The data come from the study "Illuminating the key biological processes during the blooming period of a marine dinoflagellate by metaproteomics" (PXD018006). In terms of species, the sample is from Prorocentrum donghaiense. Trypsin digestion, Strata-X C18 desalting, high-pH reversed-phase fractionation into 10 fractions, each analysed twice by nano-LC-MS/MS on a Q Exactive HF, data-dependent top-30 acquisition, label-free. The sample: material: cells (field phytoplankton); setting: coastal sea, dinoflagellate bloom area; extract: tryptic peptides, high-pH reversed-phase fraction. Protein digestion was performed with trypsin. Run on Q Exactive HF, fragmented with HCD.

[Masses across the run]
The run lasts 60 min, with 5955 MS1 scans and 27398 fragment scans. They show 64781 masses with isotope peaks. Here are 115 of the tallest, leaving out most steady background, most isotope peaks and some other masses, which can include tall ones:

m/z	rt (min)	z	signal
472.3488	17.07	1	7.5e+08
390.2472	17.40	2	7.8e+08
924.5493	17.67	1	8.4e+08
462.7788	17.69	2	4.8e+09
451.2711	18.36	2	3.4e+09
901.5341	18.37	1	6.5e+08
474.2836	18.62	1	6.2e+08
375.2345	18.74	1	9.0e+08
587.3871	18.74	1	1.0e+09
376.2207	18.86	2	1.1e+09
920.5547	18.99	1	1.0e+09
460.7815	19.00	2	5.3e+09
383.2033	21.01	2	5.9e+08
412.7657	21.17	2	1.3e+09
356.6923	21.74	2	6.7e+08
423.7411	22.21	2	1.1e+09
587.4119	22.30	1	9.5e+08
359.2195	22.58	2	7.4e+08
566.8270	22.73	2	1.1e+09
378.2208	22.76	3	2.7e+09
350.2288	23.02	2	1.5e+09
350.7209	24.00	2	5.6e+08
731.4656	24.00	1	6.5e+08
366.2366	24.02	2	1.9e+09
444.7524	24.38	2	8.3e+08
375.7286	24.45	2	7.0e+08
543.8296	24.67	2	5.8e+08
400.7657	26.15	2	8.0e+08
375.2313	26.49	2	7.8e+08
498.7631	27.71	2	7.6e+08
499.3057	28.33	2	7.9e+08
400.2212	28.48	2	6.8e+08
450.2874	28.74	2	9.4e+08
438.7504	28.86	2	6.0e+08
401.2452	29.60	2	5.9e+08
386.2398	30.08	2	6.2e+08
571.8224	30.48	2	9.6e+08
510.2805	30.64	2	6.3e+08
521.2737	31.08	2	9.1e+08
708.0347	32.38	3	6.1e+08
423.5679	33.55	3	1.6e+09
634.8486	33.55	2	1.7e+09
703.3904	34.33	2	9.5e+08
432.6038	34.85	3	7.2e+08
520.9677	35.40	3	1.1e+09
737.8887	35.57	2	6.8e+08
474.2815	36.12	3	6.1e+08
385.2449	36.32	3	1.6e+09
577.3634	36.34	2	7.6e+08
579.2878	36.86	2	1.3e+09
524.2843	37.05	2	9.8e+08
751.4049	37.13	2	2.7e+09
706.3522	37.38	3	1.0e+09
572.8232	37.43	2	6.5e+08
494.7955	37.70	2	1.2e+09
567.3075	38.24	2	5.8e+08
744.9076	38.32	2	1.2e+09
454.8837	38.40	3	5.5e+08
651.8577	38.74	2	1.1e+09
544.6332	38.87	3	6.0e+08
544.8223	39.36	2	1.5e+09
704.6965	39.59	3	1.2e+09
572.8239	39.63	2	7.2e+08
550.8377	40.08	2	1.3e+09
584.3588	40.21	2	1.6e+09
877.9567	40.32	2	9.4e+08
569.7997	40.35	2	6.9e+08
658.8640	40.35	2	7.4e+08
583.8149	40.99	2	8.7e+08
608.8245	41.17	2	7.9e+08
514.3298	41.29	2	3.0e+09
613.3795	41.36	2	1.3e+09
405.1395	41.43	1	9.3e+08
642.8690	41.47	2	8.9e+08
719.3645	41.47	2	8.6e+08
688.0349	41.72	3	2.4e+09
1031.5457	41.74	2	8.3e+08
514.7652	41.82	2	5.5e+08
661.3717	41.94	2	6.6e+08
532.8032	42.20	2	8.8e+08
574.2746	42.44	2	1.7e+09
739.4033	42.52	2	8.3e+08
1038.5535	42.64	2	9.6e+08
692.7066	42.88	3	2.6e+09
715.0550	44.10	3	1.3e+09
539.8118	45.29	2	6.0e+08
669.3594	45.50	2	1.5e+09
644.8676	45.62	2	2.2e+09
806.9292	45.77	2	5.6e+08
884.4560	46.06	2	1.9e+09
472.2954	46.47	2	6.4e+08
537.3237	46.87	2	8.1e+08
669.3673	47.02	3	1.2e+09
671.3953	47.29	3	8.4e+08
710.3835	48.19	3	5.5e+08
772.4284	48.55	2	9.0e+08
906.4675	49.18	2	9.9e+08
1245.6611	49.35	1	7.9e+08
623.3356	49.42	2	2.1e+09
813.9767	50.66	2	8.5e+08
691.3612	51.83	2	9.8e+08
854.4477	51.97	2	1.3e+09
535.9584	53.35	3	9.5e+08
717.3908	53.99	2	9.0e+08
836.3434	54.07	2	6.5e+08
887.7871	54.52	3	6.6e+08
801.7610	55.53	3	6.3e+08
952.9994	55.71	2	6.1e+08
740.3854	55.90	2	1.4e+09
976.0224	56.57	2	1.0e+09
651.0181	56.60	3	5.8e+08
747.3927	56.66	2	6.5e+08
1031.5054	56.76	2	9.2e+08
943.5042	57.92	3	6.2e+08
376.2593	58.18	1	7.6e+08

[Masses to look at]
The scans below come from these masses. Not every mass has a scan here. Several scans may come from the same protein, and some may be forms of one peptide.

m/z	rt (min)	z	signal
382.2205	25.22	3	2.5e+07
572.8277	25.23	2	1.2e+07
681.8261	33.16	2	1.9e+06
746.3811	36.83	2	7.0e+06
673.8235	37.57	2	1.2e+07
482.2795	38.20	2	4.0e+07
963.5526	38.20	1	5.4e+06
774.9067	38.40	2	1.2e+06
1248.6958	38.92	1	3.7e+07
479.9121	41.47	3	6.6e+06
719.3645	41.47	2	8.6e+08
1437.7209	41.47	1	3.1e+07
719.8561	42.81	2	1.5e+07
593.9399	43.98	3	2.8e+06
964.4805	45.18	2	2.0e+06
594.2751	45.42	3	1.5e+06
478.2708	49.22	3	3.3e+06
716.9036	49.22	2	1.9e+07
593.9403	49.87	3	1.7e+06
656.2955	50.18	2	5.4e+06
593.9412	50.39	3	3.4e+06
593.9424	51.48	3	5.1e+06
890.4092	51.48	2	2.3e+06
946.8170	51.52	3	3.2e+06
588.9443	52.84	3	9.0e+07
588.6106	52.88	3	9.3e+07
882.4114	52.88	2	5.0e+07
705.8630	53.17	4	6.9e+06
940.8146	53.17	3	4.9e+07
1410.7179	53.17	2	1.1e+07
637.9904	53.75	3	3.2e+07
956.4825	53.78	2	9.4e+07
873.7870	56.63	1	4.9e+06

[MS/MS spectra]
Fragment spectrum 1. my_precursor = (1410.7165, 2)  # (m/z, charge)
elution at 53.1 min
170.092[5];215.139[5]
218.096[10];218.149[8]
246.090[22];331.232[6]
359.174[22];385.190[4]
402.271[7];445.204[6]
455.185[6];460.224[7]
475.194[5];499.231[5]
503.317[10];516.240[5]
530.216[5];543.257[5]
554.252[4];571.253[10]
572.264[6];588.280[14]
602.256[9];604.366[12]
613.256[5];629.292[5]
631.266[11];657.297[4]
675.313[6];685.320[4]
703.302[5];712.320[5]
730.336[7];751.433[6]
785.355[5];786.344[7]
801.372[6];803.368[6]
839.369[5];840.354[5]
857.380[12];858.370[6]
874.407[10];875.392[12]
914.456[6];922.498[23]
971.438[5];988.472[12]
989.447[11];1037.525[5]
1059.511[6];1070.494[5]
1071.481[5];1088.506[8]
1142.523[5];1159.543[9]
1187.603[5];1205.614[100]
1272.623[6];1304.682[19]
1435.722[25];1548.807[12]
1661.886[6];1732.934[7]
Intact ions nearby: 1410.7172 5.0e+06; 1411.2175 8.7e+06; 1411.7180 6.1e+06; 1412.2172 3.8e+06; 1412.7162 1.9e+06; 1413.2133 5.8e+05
Explained peaks:
- y2 +AK, 218.149
- y3 +I, 331.232
- y4 +A, 402.271
- y5 +T, 503.317
- y6 +T, 604.366
- y7 +F, 751.433
- y9 +GN, 922.498
- y10 +D, 1037.525
- y12 +PA, 1205.614
- y13 +V, 1304.682
- y14 +M, 1435.722
- y15 +I, 1548.807
- y16 +L, 1661.886
- y17 +A, 1732.934
- b2 +NM, 246.090
- b3 +I, 359.174
- b4 +T, 460.224
- b6 +GA, 588.280
- b7 +S, 675.313
- b8 +Q, 803.368
- b9 +A, 874.407
- b11 +DV, 1088.506
- b12 +A, 1159.543
- b13 +L, 1272.623
- y12-H2O, 1187.603
- b5-H2O, 499.231
- b6-NH3, 571.253
- b7-H2O, 657.297
- b8-H2O, 785.355
- b8-NH3, 786.344
- b9-NH3, 857.380
- b11-H2O, 1070.494
- b11-NH3, 1071.481
- b12-NH3, 1142.523
- a2, 218.096
- internal IT, 215.139
- internal PADGN, 455.185
- internal PADGNF, 602.256
Top candidate: NMITGASQADVALIMVPADGNFTTAIAK, probability 99%

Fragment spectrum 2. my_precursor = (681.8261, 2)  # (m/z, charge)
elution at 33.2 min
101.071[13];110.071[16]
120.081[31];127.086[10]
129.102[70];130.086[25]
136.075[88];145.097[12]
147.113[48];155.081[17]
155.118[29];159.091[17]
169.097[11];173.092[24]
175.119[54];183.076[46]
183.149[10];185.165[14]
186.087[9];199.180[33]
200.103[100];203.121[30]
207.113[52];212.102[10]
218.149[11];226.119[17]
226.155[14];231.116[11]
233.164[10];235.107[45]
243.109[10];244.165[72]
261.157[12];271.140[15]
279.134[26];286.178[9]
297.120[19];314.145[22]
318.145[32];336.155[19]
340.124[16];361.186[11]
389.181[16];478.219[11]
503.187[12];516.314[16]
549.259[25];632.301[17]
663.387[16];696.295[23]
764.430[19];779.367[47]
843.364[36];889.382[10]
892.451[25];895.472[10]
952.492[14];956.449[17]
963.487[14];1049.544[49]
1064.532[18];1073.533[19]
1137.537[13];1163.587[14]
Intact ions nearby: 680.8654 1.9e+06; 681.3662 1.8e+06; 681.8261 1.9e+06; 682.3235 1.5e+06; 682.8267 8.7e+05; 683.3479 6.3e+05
Explained peaks:
- y1 +R, 175.119
- y4 +TSD, 478.219
- y5 +A, 549.259
- y6 +M(ox), 696.295
- y7 +F, 843.364
- y8 +L, 956.449
- b2 +YA, 235.107
- b3 +T, 336.155
- y6-CH4SO, 632.301
- y7-CH4SO, 779.367
- y8-CH4SO, 892.451
- y9-CH4SO, 963.487
- y10-CH4SO, 1064.532
- b3-H2O, 318.145
- b4-H2O, 389.181
- a2, 207.113
- internal TAL, 286.178
- imm F, 120.081
- imm Y, 136.075
Top candidate: YATALFM(ox)ATSDR, probability 90%

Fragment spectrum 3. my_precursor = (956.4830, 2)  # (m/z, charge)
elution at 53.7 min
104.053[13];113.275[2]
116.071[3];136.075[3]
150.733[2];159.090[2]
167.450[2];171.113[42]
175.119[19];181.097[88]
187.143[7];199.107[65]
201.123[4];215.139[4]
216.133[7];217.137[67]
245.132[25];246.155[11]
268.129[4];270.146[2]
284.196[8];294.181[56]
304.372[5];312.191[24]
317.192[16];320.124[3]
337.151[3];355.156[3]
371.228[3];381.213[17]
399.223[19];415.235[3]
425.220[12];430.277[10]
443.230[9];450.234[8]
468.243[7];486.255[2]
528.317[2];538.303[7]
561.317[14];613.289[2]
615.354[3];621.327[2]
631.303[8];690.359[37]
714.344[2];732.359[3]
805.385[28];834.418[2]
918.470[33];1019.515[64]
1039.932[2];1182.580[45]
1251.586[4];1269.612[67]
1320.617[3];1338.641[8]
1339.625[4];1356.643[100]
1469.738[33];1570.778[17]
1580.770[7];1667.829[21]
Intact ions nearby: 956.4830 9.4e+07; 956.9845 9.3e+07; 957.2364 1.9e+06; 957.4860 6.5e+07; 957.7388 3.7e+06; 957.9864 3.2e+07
Explained peaks:
- y1 +R, 175.119
- y2 +A, 246.155
- y3 +A, 317.192
- y4 +L, 430.277
- y5 +M, 561.317
- y6 +E, 690.359
- y7 +D, 805.385
- y8 +L, 918.470
- y9 +T, 1019.515
- y10 +Y, 1182.580
- y11 +S, 1269.612
- y12 +S, 1356.643
- y13 +L, 1469.738
- y14 +T, 1570.778
- y15 +P, 1667.829
- y15 2+, 834.418
- b2 +ML, 245.132
- b4 +PT, 443.230
- y12-H2O, 1338.641
- y12-NH3, 1339.625
- b4-H2O, 425.220
- b5-H2O, 538.303
- a2, 217.137
- a4, 415.235
- internal PT-CO, 171.113
- internal PT-H2O, 181.097
- internal TL-CO, 187.143
- internal PT, 199.107
- internal LS, 201.123
- internal TL, 215.139
- internal LPT-H2O, 294.181
- internal LPT, 312.191
- internal PTLS, 399.223
- internal PTLSS, 486.255
- imm M, 104.053
- imm Y, 136.075
Top candidate: MLPTLSSYTLDEMLAAR, probability 99%

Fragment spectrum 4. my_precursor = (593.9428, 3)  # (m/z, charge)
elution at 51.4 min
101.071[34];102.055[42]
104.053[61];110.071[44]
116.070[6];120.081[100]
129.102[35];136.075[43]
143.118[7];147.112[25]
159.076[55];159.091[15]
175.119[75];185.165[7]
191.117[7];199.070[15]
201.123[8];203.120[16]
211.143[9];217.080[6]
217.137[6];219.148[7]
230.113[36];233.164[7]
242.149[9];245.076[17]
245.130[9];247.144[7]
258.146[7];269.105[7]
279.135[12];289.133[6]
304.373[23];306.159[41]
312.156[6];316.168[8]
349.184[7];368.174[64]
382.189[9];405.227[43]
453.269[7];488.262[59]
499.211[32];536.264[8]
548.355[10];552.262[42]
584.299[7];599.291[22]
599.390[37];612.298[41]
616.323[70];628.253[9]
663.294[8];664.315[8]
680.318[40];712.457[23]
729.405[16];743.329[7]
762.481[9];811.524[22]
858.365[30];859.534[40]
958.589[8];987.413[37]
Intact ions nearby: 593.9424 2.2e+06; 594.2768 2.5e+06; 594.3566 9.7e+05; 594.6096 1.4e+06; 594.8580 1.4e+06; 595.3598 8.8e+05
Explained peaks:
- y1 +R, 175.119
- y2 +M, 306.159
- y3 +V, 405.227
- y3 2+, 203.120
- y4 +M(ox), 552.262
- y5 +Q, 680.318
- b3 +MVH, 368.174
- b4 +M, 499.211
- b5 +L, 612.298
- b7 +MD, 858.365
- b8 +E, 987.413
- y2-NH3, 289.133
- y4-CH4SO, 488.262
- y5-CH4SO, 616.323
- y5-NH3, 663.294
- y6-CH4SO, 729.405
- a5, 584.299
- internal HML, 382.189
- imm Q, 101.071
- imm E, 102.055
- imm M, 104.053
- imm H, 110.071
Top candidate: MVHMLMDELQM(ox)VMR, probability 98%

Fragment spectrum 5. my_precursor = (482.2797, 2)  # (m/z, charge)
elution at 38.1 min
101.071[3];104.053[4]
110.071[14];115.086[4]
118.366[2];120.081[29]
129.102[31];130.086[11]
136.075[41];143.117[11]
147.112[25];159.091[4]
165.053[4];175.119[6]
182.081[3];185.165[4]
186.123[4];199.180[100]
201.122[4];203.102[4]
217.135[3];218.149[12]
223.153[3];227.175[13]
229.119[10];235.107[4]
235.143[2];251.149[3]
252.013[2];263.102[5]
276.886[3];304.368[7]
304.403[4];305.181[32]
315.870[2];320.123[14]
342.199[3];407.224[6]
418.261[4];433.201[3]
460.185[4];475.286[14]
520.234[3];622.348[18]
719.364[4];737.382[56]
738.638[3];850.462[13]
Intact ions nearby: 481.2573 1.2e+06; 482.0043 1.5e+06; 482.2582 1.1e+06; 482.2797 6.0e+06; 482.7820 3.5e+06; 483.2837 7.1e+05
Explained peaks:
- y1 +K, 147.112
- y2 +A, 218.149
- y3 +S, 305.181
- y4 +L, 418.261
- y5 +G, 475.286
- y6 +F, 622.348
- y7 +D, 737.382
- y8 +I, 850.462
- b2 +LI, 227.175
- b3 +D, 342.199
- y1-H2O, 129.102
- y1-NH3, 130.086
- y2-NH3, 201.122
- y7-H2O, 719.364
- a2, 199.180
- internal ID, 229.119
- internal DF-CO, 235.107
- internal DF, 263.102
- internal DFG, 320.123
- imm F, 120.081
Top candidate: LIDFGLSAK, probability 99%

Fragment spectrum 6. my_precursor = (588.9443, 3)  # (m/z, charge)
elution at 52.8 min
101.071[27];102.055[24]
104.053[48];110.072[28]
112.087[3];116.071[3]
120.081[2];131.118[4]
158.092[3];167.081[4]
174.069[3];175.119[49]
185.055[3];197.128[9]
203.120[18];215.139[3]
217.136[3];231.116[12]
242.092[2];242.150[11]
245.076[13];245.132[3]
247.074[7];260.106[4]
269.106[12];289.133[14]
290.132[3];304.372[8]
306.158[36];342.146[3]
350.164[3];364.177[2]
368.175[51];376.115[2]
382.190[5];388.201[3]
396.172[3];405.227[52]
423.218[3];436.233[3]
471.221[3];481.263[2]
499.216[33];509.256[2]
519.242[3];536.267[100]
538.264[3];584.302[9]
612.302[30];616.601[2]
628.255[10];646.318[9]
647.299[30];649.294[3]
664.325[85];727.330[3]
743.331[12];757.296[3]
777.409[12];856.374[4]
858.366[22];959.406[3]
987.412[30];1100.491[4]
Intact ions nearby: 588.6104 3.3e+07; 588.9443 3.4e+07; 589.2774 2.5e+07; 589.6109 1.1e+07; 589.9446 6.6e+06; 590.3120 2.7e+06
Explained peaks:
- y1 +R, 175.119
- y2 +M, 306.158
- y3 +V, 405.227
- y3 2+, 203.120
- y4 +M, 536.267
- y5 +Q, 664.325
- y6 +L, 777.409
- b2 +MV, 231.116
- b3 +H, 368.175
- b4 +M, 499.216
- b5 +L, 612.302
- b7 +MD, 858.366
- b8 +E, 987.412
- b9 +L, 1100.491
- y1-NH3, 158.092
- y2-NH3, 289.133
- y3-NH3, 388.201
- y4-NH3, 519.242
- y5-NH3, 647.299
- b3-H2O, 350.164
- a4, 471.221
- a5, 584.302
- internal ML-CO, 217.136
- internal LQ, 242.150
- internal DE, 245.076
- internal ML, 245.132
- internal MD, 247.074
- internal QM, 260.106
- internal HM, 269.106
- internal MDE, 376.115
- internal HML, 382.190
- imm Q, 101.071
- imm E, 102.055
- imm M, 104.053
- imm H, 110.072
- imm R-NH3, 112.087
Top candidate: MVHMLMDELQMVMR picked at isotope +1, probability 99%

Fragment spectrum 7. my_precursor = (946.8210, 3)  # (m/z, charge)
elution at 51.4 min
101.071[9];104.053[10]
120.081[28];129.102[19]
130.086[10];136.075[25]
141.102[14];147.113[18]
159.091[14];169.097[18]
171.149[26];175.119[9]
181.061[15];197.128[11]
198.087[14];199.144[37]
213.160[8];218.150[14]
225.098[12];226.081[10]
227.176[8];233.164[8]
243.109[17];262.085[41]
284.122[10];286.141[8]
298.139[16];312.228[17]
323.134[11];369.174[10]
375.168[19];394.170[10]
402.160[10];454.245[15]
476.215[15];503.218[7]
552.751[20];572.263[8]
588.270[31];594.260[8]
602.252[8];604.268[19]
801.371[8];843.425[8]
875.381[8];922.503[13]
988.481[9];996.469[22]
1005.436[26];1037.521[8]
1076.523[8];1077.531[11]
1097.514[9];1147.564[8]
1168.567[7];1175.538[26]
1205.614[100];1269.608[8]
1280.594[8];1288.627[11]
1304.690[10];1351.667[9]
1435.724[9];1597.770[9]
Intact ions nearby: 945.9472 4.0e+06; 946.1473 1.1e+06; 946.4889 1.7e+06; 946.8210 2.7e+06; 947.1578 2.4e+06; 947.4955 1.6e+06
Explained peaks:
- y1 +K, 147.113
- y2 +A, 218.150
- y9, 922.503
- y10 +D, 1037.521
- y12 +PA, 1205.614
- y13 +V, 1304.690
- y14 +M, 1435.724
- b2 +NM(ox), 262.085
- b3 +I, 375.168
- b4 +T, 476.215
- b6 +GA, 604.268
- b10, 1005.436
- b12 +VA, 1175.538
- b13 +L, 1288.627
- y1-H2O, 129.102
- y1-NH3, 130.086
- b2-CH4SO, 198.087
- b8-H2O, 801.371
- internal PAD, 284.122
- internal ADV, 286.141
- internal SQAD, 402.160
- imm Q, 101.071
- imm M, 104.053
- imm F, 120.081
Top candidate: NM(ox)ITGASQADVALIMVPADGNFTTAIAK picked at isotope +2, probability 99%

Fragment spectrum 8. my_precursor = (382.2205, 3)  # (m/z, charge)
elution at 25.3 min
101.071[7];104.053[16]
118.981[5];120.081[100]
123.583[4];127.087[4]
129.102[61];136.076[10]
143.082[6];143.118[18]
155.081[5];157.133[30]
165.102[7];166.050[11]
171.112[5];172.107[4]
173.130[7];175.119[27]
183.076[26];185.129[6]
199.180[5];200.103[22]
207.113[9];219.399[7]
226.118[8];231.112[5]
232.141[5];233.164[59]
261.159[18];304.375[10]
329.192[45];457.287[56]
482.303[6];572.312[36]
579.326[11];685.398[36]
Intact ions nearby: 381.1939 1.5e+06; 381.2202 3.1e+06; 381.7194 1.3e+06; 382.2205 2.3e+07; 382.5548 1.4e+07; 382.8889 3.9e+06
Explained peaks:
- y1 +R, 175.119
- y2 +G, 232.141
- y3 +P, 329.192
- y3 2+, 165.102
- y4 +K, 457.287
- y5 +D, 572.312
- y6 +L, 685.398
- b2 +AQ, 200.103
- b2-NH3, 183.076
- a2, 172.107
- internal PG-CO, 127.087
- internal PG, 155.081
- internal FI-CO, 233.164
- internal FI, 261.159
- imm Q, 101.071
- imm F, 120.081
Top candidate: AQFILDKPGR, probability 99%

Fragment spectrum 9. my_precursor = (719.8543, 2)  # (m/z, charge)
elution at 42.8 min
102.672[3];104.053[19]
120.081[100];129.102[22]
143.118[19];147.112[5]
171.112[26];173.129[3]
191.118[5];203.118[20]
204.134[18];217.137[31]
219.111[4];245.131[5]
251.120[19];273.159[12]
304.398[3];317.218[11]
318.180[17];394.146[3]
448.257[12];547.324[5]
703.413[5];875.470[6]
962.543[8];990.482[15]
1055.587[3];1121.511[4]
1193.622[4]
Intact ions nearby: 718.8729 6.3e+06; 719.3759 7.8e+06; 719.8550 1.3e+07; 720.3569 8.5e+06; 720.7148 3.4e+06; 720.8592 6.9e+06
Explained peaks:
- y1 +K, 147.112
- y2 +G, 204.134
- y3 +L, 317.218
- y4 +M, 448.257
- y5 +V, 547.324
- y7 +GV, 703.413
- y9 +GN(deam), 875.470
- y10 +D, 990.482
- b2 +VA, 171.112
- b3 +F, 318.180
- y1-H2O, 129.102
- a2, 143.118
- internal AF-CO, 191.118
- internal ML-CO, 217.137
- internal AF, 219.111
- internal ML, 245.131
- imm M, 104.053
- imm F, 120.081
Top candidate: VAFMDGN(deam)GVVMLGK, probability 98%

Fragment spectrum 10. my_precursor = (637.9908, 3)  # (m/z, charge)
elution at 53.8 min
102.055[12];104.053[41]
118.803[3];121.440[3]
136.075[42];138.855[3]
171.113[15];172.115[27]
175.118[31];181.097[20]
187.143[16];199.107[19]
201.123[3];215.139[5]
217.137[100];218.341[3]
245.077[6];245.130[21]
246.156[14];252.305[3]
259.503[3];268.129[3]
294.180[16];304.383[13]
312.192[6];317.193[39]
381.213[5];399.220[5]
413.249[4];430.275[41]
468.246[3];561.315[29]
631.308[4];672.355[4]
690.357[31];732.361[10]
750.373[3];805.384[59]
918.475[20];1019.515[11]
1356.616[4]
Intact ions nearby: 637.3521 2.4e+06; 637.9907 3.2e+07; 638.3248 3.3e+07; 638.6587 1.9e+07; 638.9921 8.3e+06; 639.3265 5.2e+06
Same neutral mass as scan 3, at another charge and at about the same time. The peaks in common include that scan's y2, y3, y4, y5, y6, y7, y8 and y9.
Explained peaks:
- y1 +R, 175.118
- y2 +A, 246.156
- y3 +A, 317.193
- y4 +L, 430.275
- y5 +M, 561.315
- y6 +E, 690.357
- y7 +D, 805.384
- y8 +L, 918.475
- y9 +T, 1019.515
- b2 +ML, 245.130
- y4-NH3, 413.249
- a2, 217.137
- internal PT-CO, 171.113
- internal PT-H2O, 181.097
- internal TL-CO, 187.143
- internal PT, 199.107
- internal LS, 201.123
- internal TL, 215.139
- internal DE, 245.077
- internal LPT-H2O, 294.180
- internal LPT, 312.192
- internal PTLS, 399.220
- imm E, 102.055
- imm M, 104.053
- imm Y, 136.075
Top candidate: MLPTLSSYTLDEMLAAR, probability 99%

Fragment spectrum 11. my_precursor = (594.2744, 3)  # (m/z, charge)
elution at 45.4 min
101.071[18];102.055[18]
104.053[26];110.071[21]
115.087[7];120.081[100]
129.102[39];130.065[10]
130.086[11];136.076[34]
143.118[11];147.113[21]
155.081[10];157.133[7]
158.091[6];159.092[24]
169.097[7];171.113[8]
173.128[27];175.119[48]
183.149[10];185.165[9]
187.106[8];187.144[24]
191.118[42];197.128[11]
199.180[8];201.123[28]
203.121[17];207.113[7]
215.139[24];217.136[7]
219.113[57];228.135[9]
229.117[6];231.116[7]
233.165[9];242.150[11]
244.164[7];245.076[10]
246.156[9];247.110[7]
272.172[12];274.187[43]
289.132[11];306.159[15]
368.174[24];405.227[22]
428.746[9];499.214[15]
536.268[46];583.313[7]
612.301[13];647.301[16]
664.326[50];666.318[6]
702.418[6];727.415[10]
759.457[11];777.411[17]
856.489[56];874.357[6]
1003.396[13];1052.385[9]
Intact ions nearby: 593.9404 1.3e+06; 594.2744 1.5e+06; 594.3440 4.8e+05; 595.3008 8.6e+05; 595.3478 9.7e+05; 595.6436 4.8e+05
Explained peaks:
- y1 +R, 175.119
- y2 +M, 306.159
- y3 +V, 405.227
- y4 +M, 536.268
- y5 +Q, 664.326
- y6 +L, 777.411
- b2 +MV, 231.116
- b3 +H, 368.174
- b4 +M, 499.214
- b5 +L, 612.301
- b7 +M(ox)D, 874.357
- b8 +E, 1003.396
- y1-NH3, 158.091
- y2-NH3, 289.132
- y5-NH3, 647.301
- imm Q, 101.071
- imm E, 102.055
- imm M, 104.053
- imm H, 110.071
Top candidate: MVHMLM(ox)DELQMVMR picked at isotope +1, probability 99%

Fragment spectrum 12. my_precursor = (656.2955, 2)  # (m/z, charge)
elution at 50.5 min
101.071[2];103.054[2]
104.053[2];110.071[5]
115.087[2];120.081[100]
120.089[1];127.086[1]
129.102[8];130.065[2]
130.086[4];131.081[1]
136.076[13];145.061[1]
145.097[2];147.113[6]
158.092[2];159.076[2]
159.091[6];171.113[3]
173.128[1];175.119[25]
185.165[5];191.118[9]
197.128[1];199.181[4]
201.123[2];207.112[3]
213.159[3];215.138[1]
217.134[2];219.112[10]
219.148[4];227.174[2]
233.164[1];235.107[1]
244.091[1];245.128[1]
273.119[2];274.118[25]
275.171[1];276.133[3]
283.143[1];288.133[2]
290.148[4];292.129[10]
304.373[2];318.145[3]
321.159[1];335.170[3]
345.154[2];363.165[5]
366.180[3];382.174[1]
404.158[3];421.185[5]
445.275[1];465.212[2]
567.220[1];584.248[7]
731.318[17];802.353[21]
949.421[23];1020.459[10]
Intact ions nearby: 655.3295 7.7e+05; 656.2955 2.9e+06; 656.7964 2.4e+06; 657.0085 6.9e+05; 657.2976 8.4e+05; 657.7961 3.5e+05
Explained peaks:
- y1 +R, 175.119
- y2 +D, 290.148
- y3 +M, 421.185
- y4 +Y, 584.248
- y5 +F, 731.318
- y6 +A, 802.353
- y7 +F, 949.421
- y8 +A, 1020.459
- b2 +GS, 145.061
- b3 +F, 292.129
- b4 +A, 363.165
- y1-NH3, 158.092
- y2-NH3, 273.119
- y3-NH3, 404.158
- y4-NH3, 567.220
- b3-H2O, 274.118
- b4-H2O, 345.154
- a4, 335.170
- internal FA-CO, 191.118
- internal SF-CO, 207.112
- internal FA, 219.112
- internal SF, 235.107
- internal FAF, 366.180
- internal AFY, 382.174
- imm M, 104.053
- imm F, 120.081
- imm Y, 136.076
Top candidate: GSFAFAFYMDR, probability 99%

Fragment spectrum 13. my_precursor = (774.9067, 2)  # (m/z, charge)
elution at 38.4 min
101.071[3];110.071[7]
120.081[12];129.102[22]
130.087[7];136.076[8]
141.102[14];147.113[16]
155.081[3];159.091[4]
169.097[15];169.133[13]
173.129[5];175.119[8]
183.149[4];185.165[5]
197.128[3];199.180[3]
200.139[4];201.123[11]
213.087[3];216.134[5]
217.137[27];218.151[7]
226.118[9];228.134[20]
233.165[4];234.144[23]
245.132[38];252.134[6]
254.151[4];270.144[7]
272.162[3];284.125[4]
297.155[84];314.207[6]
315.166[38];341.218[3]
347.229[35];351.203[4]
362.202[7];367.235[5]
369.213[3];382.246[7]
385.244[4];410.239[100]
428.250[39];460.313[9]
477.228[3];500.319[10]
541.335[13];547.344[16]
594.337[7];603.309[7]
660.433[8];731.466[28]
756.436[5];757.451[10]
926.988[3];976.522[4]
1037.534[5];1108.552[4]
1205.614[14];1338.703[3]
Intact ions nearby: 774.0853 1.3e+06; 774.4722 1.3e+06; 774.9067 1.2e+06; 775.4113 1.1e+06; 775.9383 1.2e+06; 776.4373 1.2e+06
Against scan 1, the neutral mass is about 1271.62 Da lighter. The peaks in common include that scan's y2, y10 and y12.
Explained peaks:
- y1 +K, 147.113
- y2 +A, 218.151
- y10, 1037.534
- y11 +A, 1108.552
- y12 +P, 1205.614
- y12 2+, 603.309
- b2 +IM, 245.132
- y1-H2O, 129.102
- y1-NH3, 130.087
- y2-H2O, 200.139
- y2-NH3, 201.123
- y3-NH3, 314.207
- y4-NH3, 385.244
- a2, 217.137
- imm F, 120.081
Top candidate: IMVPADGNFTTAIAK, probability 90%

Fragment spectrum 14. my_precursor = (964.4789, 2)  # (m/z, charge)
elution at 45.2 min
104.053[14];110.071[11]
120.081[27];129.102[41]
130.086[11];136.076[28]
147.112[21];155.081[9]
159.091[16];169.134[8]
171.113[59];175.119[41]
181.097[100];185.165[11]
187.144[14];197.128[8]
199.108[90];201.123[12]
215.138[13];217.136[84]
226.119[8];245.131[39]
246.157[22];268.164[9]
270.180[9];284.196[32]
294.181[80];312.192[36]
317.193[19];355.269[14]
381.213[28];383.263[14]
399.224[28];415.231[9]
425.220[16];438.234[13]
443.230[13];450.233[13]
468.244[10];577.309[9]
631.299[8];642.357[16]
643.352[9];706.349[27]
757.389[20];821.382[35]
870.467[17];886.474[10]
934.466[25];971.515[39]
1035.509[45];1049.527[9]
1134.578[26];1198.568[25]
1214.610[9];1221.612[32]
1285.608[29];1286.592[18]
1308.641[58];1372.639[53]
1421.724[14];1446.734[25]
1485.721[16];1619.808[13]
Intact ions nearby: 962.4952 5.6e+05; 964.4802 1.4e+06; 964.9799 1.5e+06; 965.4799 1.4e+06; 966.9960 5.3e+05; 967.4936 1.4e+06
Against scan 3, this peptide measures about 15.99 Da heavier. Recurring here: that scan's b2, b4, y1, y2 and y3. Moved by the same mass: scan 3's y5 to 577.309, y6 to 706.349, y7 to 821.382, y8 to 934.466, y9 to 1035.509.
Explained peaks:
- y1 +R, 175.119
- y2 +A, 246.157
- y3 +A, 317.193
- y5 +M(ox)L, 577.309
- y6 +E, 706.349
- y7 +D, 821.382
- y8 +L, 934.466
- y9 +T, 1035.509
- y10 +Y, 1198.568
- y11 +S, 1285.608
- y12 +S, 1372.639
- y13 +L, 1485.721
- b2 +ML, 245.131
- b4 +PT, 443.230
- b6 +LS, 643.352
- y6-CH4SO, 642.357
- y8-CH4SO, 870.467
- y9-CH4SO, 971.515
- y10-CH4SO, 1134.578
- y11-CH4SO, 1221.612
- y12-CH4SO, 1308.641
- y13-CH4SO, 1421.724
- b4-H2O, 425.220
- a2, 217.136
- internal LPT-H2O, 294.181
- internal LPT, 312.192
- internal PTLS, 399.224
- imm M, 104.053
- imm Y, 136.076
Top candidate: MLPTLSSYTLDEM(ox)LAAR, probability 99%

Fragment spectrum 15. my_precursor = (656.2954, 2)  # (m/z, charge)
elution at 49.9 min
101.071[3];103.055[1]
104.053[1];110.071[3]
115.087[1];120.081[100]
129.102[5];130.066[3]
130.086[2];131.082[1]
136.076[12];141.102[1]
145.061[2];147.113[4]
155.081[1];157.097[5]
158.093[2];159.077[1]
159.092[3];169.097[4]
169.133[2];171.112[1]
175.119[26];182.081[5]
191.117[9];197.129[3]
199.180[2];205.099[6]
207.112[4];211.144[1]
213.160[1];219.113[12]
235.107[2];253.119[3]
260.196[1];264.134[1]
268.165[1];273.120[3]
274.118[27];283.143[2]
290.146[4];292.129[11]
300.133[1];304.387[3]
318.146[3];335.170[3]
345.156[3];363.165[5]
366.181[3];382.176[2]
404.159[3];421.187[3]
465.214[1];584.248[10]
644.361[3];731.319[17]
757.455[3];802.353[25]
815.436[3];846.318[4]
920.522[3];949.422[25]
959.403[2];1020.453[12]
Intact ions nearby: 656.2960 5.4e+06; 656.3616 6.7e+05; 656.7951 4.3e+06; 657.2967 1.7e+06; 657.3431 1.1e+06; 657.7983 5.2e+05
Same precursor as scan 12. Shared peaks include scan 12's y1, y2, y3, y4, y5, y6, y7 and y8.
Explained peaks:
- y1 +R, 175.119
- y2 +D, 290.146
- y3 +M, 421.187
- y4 +Y, 584.248
- y5 +F, 731.319
- y6 +A, 802.353
- y7 +F, 949.422
- y8 +A, 1020.453
- b2 +GS, 145.061
- b3 +F, 292.129
- b4 +A, 363.165
- y1-NH3, 158.093
- y2-NH3, 273.120
- y3-NH3, 404.159
- b3-H2O, 274.118
- b4-H2O, 345.156
- a3, 264.134
- a4, 335.170
- internal FA-CO, 191.117
- internal SF-CO, 207.112
- internal FA, 219.113
- internal SF, 235.107
- internal FAF, 366.181
- internal AFY, 382.176
- imm M, 104.053
- imm F, 120.081
- imm Y, 136.076
Top candidate: GSFAFAFYMDR, probability 99%

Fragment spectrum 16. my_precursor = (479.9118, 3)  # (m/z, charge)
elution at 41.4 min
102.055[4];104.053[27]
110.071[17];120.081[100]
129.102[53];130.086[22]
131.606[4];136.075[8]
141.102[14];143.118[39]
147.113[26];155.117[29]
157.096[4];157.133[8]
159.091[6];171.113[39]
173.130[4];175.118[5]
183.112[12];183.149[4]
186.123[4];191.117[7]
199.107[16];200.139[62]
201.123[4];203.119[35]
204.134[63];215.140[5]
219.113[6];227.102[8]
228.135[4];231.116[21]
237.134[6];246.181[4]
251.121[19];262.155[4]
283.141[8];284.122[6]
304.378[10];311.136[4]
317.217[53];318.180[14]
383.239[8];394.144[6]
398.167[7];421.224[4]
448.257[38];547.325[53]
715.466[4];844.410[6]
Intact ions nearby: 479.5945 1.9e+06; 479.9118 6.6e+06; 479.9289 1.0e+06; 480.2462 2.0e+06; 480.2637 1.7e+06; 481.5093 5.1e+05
Against scan 9, the neutral mass is about 0.98 Da lighter. Recurring here: that scan's b2, b3, y1, y2, y3, y4 and y5.
Explained peaks:
- y1 +K, 147.113
- y2 +G, 204.134
- y3 +L, 317.217
- y4 +M, 448.257
- y5 +V, 547.325
- b2 +VA, 171.113
- b3 +F, 318.180
- y1-H2O, 129.102
- y1-NH3, 130.086
- y2-H2O, 186.123
- a2, 143.118
- internal GV, 157.096
- internal AF-CO, 191.117
- internal VM-CO, 203.119
- internal AF, 219.113
- internal VM, 231.116
- internal FMD, 394.144
- imm M, 104.053
- imm F, 120.081
Top candidate: VAFMDGNGVVMLGK, probability 99%

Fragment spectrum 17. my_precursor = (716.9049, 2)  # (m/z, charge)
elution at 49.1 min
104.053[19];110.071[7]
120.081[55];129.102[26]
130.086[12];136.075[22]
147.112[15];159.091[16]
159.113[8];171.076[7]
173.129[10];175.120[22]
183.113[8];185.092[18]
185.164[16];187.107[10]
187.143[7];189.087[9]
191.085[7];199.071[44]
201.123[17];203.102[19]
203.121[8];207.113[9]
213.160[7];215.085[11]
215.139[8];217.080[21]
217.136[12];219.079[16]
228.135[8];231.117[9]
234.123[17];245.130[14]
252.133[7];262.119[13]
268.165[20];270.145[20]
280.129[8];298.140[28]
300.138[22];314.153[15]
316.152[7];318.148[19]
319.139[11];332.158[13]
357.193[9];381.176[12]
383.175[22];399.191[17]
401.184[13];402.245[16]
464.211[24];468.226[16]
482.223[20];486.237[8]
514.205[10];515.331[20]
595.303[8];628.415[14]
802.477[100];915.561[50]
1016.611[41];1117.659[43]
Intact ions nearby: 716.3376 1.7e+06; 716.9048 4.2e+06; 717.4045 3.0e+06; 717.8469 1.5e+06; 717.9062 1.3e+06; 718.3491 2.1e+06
Explained peaks:
- y1 +R, 175.120
- y3 +NL, 402.245
- y4 +L, 515.331
- y5 +I, 628.415
- y7 +SS, 802.477
- y8 +L, 915.561
- y9 +T, 1016.611
- y10 +T, 1117.659
- b2 +ES, 217.080
- b3 +V, 316.152
- b2-H2O, 199.071
- b3-H2O, 298.140
- b4-H2O, 399.191
- a2, 189.087
Top candidate: ESVTTLSSILNLR, probability 99%

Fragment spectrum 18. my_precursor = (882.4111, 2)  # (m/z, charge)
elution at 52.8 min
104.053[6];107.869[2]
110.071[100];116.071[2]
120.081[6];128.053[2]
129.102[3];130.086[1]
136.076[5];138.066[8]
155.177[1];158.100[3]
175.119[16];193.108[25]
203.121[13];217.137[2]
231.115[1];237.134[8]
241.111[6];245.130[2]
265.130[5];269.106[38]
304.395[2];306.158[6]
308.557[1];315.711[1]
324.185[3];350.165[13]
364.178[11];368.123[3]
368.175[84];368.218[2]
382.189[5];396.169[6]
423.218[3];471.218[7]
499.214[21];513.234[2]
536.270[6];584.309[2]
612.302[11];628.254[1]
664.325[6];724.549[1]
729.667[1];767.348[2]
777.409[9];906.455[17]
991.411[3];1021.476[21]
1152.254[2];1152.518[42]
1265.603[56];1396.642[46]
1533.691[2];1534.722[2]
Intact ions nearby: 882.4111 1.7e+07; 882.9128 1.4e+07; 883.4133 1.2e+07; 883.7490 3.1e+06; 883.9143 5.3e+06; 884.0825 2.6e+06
Relative to scan 4, the neutral mass is about 16.00 Da lighter. Shared peaks include scan 4's b3, b4, b5, y1 and y2. Shifted by that mass: that scan's y4 to 536.270, y5 to 664.325.
Explained peaks:
- y1 +R, 175.119
- y2 +M, 306.158
- y4 +MV, 536.270
- y5 +Q, 664.325
- y6 +L, 777.409
- y7 +E, 906.455
- y8 +D, 1021.476
- y9 +M, 1152.518
- y10 +L, 1265.603
- y11 +M, 1396.642
- y12 +H, 1533.691
- y12 2+, 767.348
- b2 +MV, 231.115
- b3 +H, 368.175
- b4 +M, 499.214
- b5 +L, 612.302
- b3-H2O, 350.165
- a2, 203.121
- a4, 471.218
- internal ML-CO, 217.137
- internal VH, 237.134
- internal HM-CO, 241.111
- internal ML, 245.130
- internal HM, 269.106
- internal HML, 382.189
- imm M, 104.053
- imm H, 110.071
Top candidate: MVHMLMDELQMVMR, probability 99%

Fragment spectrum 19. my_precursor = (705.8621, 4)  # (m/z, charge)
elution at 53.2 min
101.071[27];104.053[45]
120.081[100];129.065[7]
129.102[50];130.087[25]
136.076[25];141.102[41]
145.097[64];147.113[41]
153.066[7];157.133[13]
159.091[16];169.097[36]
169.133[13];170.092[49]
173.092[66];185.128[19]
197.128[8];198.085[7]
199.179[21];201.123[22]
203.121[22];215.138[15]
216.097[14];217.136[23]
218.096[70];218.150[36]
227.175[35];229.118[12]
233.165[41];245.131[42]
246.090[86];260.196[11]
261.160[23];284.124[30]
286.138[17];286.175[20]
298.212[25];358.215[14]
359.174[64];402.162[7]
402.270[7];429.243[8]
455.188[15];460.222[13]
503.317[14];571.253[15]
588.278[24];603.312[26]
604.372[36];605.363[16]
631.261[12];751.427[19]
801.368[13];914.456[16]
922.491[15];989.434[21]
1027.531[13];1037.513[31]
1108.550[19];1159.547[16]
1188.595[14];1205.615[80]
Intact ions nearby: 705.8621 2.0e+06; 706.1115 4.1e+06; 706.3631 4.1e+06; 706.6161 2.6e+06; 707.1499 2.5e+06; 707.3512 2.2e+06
The same neutral mass as scan 1, in a different charge state and at about the same time. The peaks in common include scan 1's y2, y4, y5, y6, y7, y9, y10 and y12.
Explained peaks:
- y1 +K, 147.113
- y2 +A, 218.150
- y4 +AI, 402.270
- y5 +T, 503.317
- y6 +T, 604.372
- y7 +F, 751.427
- y9 +GN, 922.491
- y10 +D, 1037.513
- y11 +A, 1108.550
- y12 +P, 1205.615
- y12 2+, 603.312
- b2 +NM, 246.090
- b3 +I, 359.174
- b4 +T, 460.222
- b6 +GA, 588.278
- b10, 989.434
- b12 +VA, 1159.547
- y1-H2O, 129.102
- y1-NH3, 130.087
- y2-NH3, 201.123
- y12-NH3, 1188.595
- b6-NH3, 571.253
- a2, 218.096
- internal GA, 129.065
- internal PA-CO, 141.102
- internal TA-CO, 145.097
- internal AL-CO, 157.133
- internal PA, 169.097
- internal VP-CO, 169.133
- internal TA, 173.092
- internal AL, 185.128
- internal VP, 197.128
- internal SQ-H2O, 198.085
- internal LI-CO, 199.179
- internal IT, 215.138
- internal SQ, 216.097
- internal MI-CO, 217.136
- internal LI, 227.175
- internal MI, 245.131
- internal PAD, 284.124
- internal ADV, 286.138
- internal TAI, 286.175
- internal ALI, 298.212
- internal LIM, 358.215
- internal SQAD, 402.162
- internal PADGN, 455.188
- imm Q, 101.071
- imm M, 104.053
- imm F, 120.081
Top candidate: NMITGASQADVALIMVPADGNFTTAIAK, probability 99%

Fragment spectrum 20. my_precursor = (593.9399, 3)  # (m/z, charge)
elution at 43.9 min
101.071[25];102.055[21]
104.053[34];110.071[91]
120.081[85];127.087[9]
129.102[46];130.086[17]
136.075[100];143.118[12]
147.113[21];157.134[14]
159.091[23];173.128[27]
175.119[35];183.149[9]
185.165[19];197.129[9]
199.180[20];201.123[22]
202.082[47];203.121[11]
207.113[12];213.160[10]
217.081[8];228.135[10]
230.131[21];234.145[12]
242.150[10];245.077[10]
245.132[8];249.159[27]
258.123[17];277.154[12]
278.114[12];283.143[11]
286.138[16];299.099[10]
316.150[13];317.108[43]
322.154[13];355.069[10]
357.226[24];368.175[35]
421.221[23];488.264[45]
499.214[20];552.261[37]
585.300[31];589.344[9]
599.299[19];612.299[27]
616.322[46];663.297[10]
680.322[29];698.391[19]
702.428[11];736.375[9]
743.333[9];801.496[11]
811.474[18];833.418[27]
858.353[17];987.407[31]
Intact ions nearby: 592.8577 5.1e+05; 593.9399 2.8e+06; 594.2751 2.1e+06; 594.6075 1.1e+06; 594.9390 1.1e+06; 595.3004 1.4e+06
Same precursor as scan 4, but 8 min earlier. A modification may sit on another residue here, which would move the fragments between the two sites. The peaks in common include that scan's b3, b4, b5, b8, y1, y4 and y5.
Explained peaks:
- y1 +R, 175.119
- y2 +M(ox), 322.154
- y3 +V, 421.221
- y4 +M, 552.261
- y5 +Q, 680.322
- b3 +MVH, 368.175
- b4 +M, 499.214
- b5 +L, 612.299
- b6 +M, 743.333
- b8 +DE, 987.407
- y3-CH4SO, 357.226
- y4-CH4SO, 488.264
- y5-CH4SO, 616.322
- y5-NH3, 663.297
- a2, 203.121
- imm Q, 101.071
- imm E, 102.055
- imm M, 104.053
- imm H, 110.071
Top candidate: MVHMLMDELQMVM(ox)R, probability 99%

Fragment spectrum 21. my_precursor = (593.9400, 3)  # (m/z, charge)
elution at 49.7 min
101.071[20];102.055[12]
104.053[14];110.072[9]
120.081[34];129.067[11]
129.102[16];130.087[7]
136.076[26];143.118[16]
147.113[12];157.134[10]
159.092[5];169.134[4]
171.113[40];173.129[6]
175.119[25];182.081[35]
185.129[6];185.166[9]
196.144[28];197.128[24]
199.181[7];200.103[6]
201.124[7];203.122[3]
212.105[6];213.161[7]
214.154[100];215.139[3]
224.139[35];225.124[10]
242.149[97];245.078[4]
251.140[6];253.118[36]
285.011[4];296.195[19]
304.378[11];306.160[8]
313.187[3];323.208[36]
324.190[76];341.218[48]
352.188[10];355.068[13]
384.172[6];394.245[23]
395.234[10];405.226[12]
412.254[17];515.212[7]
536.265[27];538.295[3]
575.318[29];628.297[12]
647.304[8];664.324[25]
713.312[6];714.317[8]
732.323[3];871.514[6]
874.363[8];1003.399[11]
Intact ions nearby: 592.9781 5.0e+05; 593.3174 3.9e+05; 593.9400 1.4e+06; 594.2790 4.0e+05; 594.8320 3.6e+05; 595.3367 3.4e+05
Same precursor as scan 4, but 2 min earlier. A modification may sit on another residue here, which would move the fragments between the two sites. The peaks in common include that scan's y1, y2 and y3.
Explained peaks:
- y1 +R, 175.119
- y2 +M, 306.160
- y3 +V, 405.226
- y4 +M, 536.265
- y5 +Q, 664.324
- b3 +M(ox)VH, 384.172
- b4 +M, 515.212
- b5 +L, 628.297
- b7 +MD, 874.363
- b8 +E, 1003.399
- y5-NH3, 647.304
- imm Q, 101.071
- imm E, 102.055
- imm M, 104.053
- imm H, 110.072
Top candidate: M(ox)VHMLMDELQMVMR, probability 55%; else MVHM(ox)LMDELQMVMR, probability 40%
The fragments leave the site open.

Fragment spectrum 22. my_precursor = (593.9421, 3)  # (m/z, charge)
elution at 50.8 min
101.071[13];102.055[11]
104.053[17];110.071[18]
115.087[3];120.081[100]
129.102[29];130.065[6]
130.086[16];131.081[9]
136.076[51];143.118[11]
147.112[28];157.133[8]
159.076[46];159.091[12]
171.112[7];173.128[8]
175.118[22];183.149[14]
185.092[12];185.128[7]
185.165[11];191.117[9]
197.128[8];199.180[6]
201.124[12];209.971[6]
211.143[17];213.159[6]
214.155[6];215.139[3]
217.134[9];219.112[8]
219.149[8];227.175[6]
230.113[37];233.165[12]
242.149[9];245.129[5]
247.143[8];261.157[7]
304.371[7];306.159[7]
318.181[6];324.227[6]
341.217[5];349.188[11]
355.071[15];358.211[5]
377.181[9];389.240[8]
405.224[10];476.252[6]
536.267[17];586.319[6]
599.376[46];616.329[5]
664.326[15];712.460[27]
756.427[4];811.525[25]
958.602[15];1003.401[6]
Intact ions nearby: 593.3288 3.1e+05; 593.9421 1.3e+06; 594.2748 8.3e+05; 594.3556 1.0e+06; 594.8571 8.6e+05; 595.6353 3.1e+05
The same precursor as scan 4. A modification may sit on another residue here, which would move the fragments between the two sites. Shared peaks include that scan's y1, y2 and y3.
Explained peaks:
- y1 +R, 175.118
- y2 +M, 306.159
- y3 +V, 405.224
- y4 +M, 536.267
- y5 +Q, 664.326
- b8, 1003.401
- imm Q, 101.071
- imm E, 102.055
- imm M, 104.053
- imm H, 110.071
Top candidate: MVHMLM(ox)DELQMVMR, probability 55%; else MVHM(ox)LMDELQMVMR, probability 30%; else other, probability 15%
The fragments leave the site open.

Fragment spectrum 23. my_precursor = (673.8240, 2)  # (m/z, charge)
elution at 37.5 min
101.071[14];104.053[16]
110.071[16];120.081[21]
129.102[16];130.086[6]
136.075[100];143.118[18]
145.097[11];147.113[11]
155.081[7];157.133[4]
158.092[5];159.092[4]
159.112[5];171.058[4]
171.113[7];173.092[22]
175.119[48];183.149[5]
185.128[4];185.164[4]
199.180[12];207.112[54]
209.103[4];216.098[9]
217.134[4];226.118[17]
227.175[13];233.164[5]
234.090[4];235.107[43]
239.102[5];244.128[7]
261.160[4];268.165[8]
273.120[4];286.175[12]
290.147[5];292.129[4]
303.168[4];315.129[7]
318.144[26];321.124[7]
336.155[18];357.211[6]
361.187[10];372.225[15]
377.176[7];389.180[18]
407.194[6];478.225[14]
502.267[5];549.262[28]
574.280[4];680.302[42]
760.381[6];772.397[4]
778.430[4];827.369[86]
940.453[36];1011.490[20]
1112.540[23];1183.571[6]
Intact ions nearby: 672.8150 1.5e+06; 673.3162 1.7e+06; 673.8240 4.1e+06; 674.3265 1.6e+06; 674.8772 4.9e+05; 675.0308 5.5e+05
Against scan 2, this peptide measures about 16.00 Da lighter. Recurring here: scan 2's b2, b3, y1, y4 and y5. Moved by the same mass: scan 2's y6 to 680.302, y7 to 827.369, y8 to 940.453.
Explained peaks:
- y1 +R, 175.119
- y2 +D, 290.147
- y3 +S, 377.176
- y4 +T, 478.225
- y5 +A, 549.262
- y6 +M, 680.302
- y7 +F, 827.369
- y8 +L, 940.453
- y9 +A, 1011.490
- y10 +T, 1112.540
- y11 +A, 1183.571
- b2 +YA, 235.107
- b3 +T, 336.155
- b4 +A, 407.194
- y1-NH3, 158.092
- y2-NH3, 273.120
- b3-H2O, 318.144
- b4-H2O, 389.180
- b5-H2O, 502.267
- a2, 207.112
- internal AT-CO, 145.097
- internal AT-H2O, 155.081
- internal AL-CO, 157.133
- internal AT, 173.092
- internal AL, 185.128
- internal ATA-H2O, 226.118
- internal LF-CO, 233.164
- internal ATA, 244.128
- internal LF, 261.160
- internal TAL-H2O, 268.165
- internal TAL, 286.175
- internal ATAL, 357.211
- imm M, 104.053
- imm F, 120.081
- imm Y, 136.075
Top candidate: YATALFMATSDR, probability 99%

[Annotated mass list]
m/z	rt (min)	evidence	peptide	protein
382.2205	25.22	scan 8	AQFILDKPGR	Calcium-dependent protein kinase (A0ABN9SBK2)
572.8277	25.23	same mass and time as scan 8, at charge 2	AQFILDKPGR	Calcium-dependent protein kinase (A0ABN9SBK2)
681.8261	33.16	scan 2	YATALFM(ox)ATSDR	Uncharacterized protein (A0ABN9YAU3)
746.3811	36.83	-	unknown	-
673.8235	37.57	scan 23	YATALFMATSDR	Uncharacterized protein (A0ABN9YAU3)
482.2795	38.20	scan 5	LIDFGLSAK	Calcium-dependent protein kinase (A0ABN9SBK2)
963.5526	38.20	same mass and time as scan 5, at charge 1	LIDFGLSAK	Calcium-dependent protein kinase (A0ABN9SBK2)
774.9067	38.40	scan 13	IMVPADGNFTTAIAK	Tr-type G domain-containing protein (A0ABN9TWG1)
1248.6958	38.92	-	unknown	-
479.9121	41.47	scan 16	VAFMDGNGVVMLGK	Tr-type G domain-containing protein (A0ABN9TWG1)
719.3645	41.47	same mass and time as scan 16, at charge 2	VAFMDGNGVVMLGK	Tr-type G domain-containing protein (A0ABN9TWG1)
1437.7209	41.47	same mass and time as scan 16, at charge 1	VAFMDGNGVVMLGK	Tr-type G domain-containing protein (A0ABN9TWG1)
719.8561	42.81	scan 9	VAFMDGN(deam)GVVMLGK	Tr-type G domain-containing protein (A0ABN9TWG1)
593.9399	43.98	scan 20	MVHMLMDELQMVM(ox)R	FMN hydroxy acid dehydrogenase domain-containing protein (A0ABN9WEL6)
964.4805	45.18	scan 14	MLPTLSSYTLDEM(ox)LAAR	FMN hydroxy acid dehydrogenase domain-containing protein (A0ABN9WEL6)
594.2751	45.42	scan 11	MVHMLM(ox)DELQMVMR picked at isotope +1	FMN hydroxy acid dehydrogenase domain-containing protein (A0ABN9WEL6)
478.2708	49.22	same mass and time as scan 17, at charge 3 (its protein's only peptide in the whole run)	ESVTTLSSILNLR	Uncharacterized protein (A0ABN9PUR3) (rests on one peptide)
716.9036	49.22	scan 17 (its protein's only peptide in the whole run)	ESVTTLSSILNLR	Uncharacterized protein (A0ABN9PUR3) (rests on one peptide)
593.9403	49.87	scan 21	M(ox)VHMLMDELQMVMR (site uncertain)	FMN hydroxy acid dehydrogenase domain-containing protein (A0ABN9WEL6)
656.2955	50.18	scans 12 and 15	GSFAFAFYMDR	Tr-type G domain-containing protein (A0ABN9TWG1)
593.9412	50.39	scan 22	MVHMLM(ox)DELQMVMR (site uncertain)	FMN hydroxy acid dehydrogenase domain-containing protein (A0ABN9WEL6)
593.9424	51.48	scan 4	MVHMLMDELQM(ox)VMR	FMN hydroxy acid dehydrogenase domain-containing protein (A0ABN9WEL6)
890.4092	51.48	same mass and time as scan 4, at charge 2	MVHMLMDELQM(ox)VMR	FMN hydroxy acid dehydrogenase domain-containing protein (A0ABN9WEL6)
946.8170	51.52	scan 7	NM(ox)ITGASQADVALIMVPADGNFTTAIAK picked at isotope +2	Tr-type G domain-containing protein (A0ABN9TWG1)
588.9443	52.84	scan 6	MVHMLMDELQMVMR picked at isotope +1	FMN hydroxy acid dehydrogenase domain-containing protein (A0ABN9WEL6)
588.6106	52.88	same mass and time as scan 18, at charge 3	MVHMLMDELQMVMR	FMN hydroxy acid dehydrogenase domain-containing protein (A0ABN9WEL6)
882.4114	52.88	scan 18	MVHMLMDELQMVMR	FMN hydroxy acid dehydrogenase domain-containing protein (A0ABN9WEL6)
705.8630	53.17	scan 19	NMITGASQADVALIMVPADGNFTTAIAK	Tr-type G domain-containing protein (A0ABN9TWG1)
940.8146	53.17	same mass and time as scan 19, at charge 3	NMITGASQADVALIMVPADGNFTTAIAK	Tr-type G domain-containing protein (A0ABN9TWG1)
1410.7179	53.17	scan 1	NMITGASQADVALIMVPADGNFTTAIAK	Tr-type G domain-containing protein (A0ABN9TWG1)
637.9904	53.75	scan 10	MLPTLSSYTLDEMLAAR	FMN hydroxy acid dehydrogenase domain-containing protein (A0ABN9WEL6)
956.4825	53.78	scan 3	MLPTLSSYTLDEMLAAR	FMN hydroxy acid dehydrogenase domain-containing protein (A0ABN9WEL6)
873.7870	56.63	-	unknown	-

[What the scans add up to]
- Scans 1, 7, 9, 12, 13, 15, 16 and 19: 4 peptides of Tr-type G domain-containing protein (PCOR1329_LOCUS42664, A0ABN9TWG1, Prorocentrum cordatum). These scans cover residues 539-549, 588-615 and 929-942 of its 2461 residues.
- Scans 3, 4, 6, 10, 11, 14, 18, 20, 21 and 22: 2 peptides of FMN hydroxy acid dehydrogenase domain-containing protein (PCOR1329_LOCUS66617, A0ABN9WEL6, Prorocentrum cordatum). These scans cover residues 135-151 and 361-374 of its 420 residues.
- Scans 5 and 8: 2 peptides of Calcium-dependent protein kinase (PCOR1329_LOCUS27838, A0ABN9SBK2, Prorocentrum cordatum). These scans cover residues 48-57 and 206-214 of its 517 residues.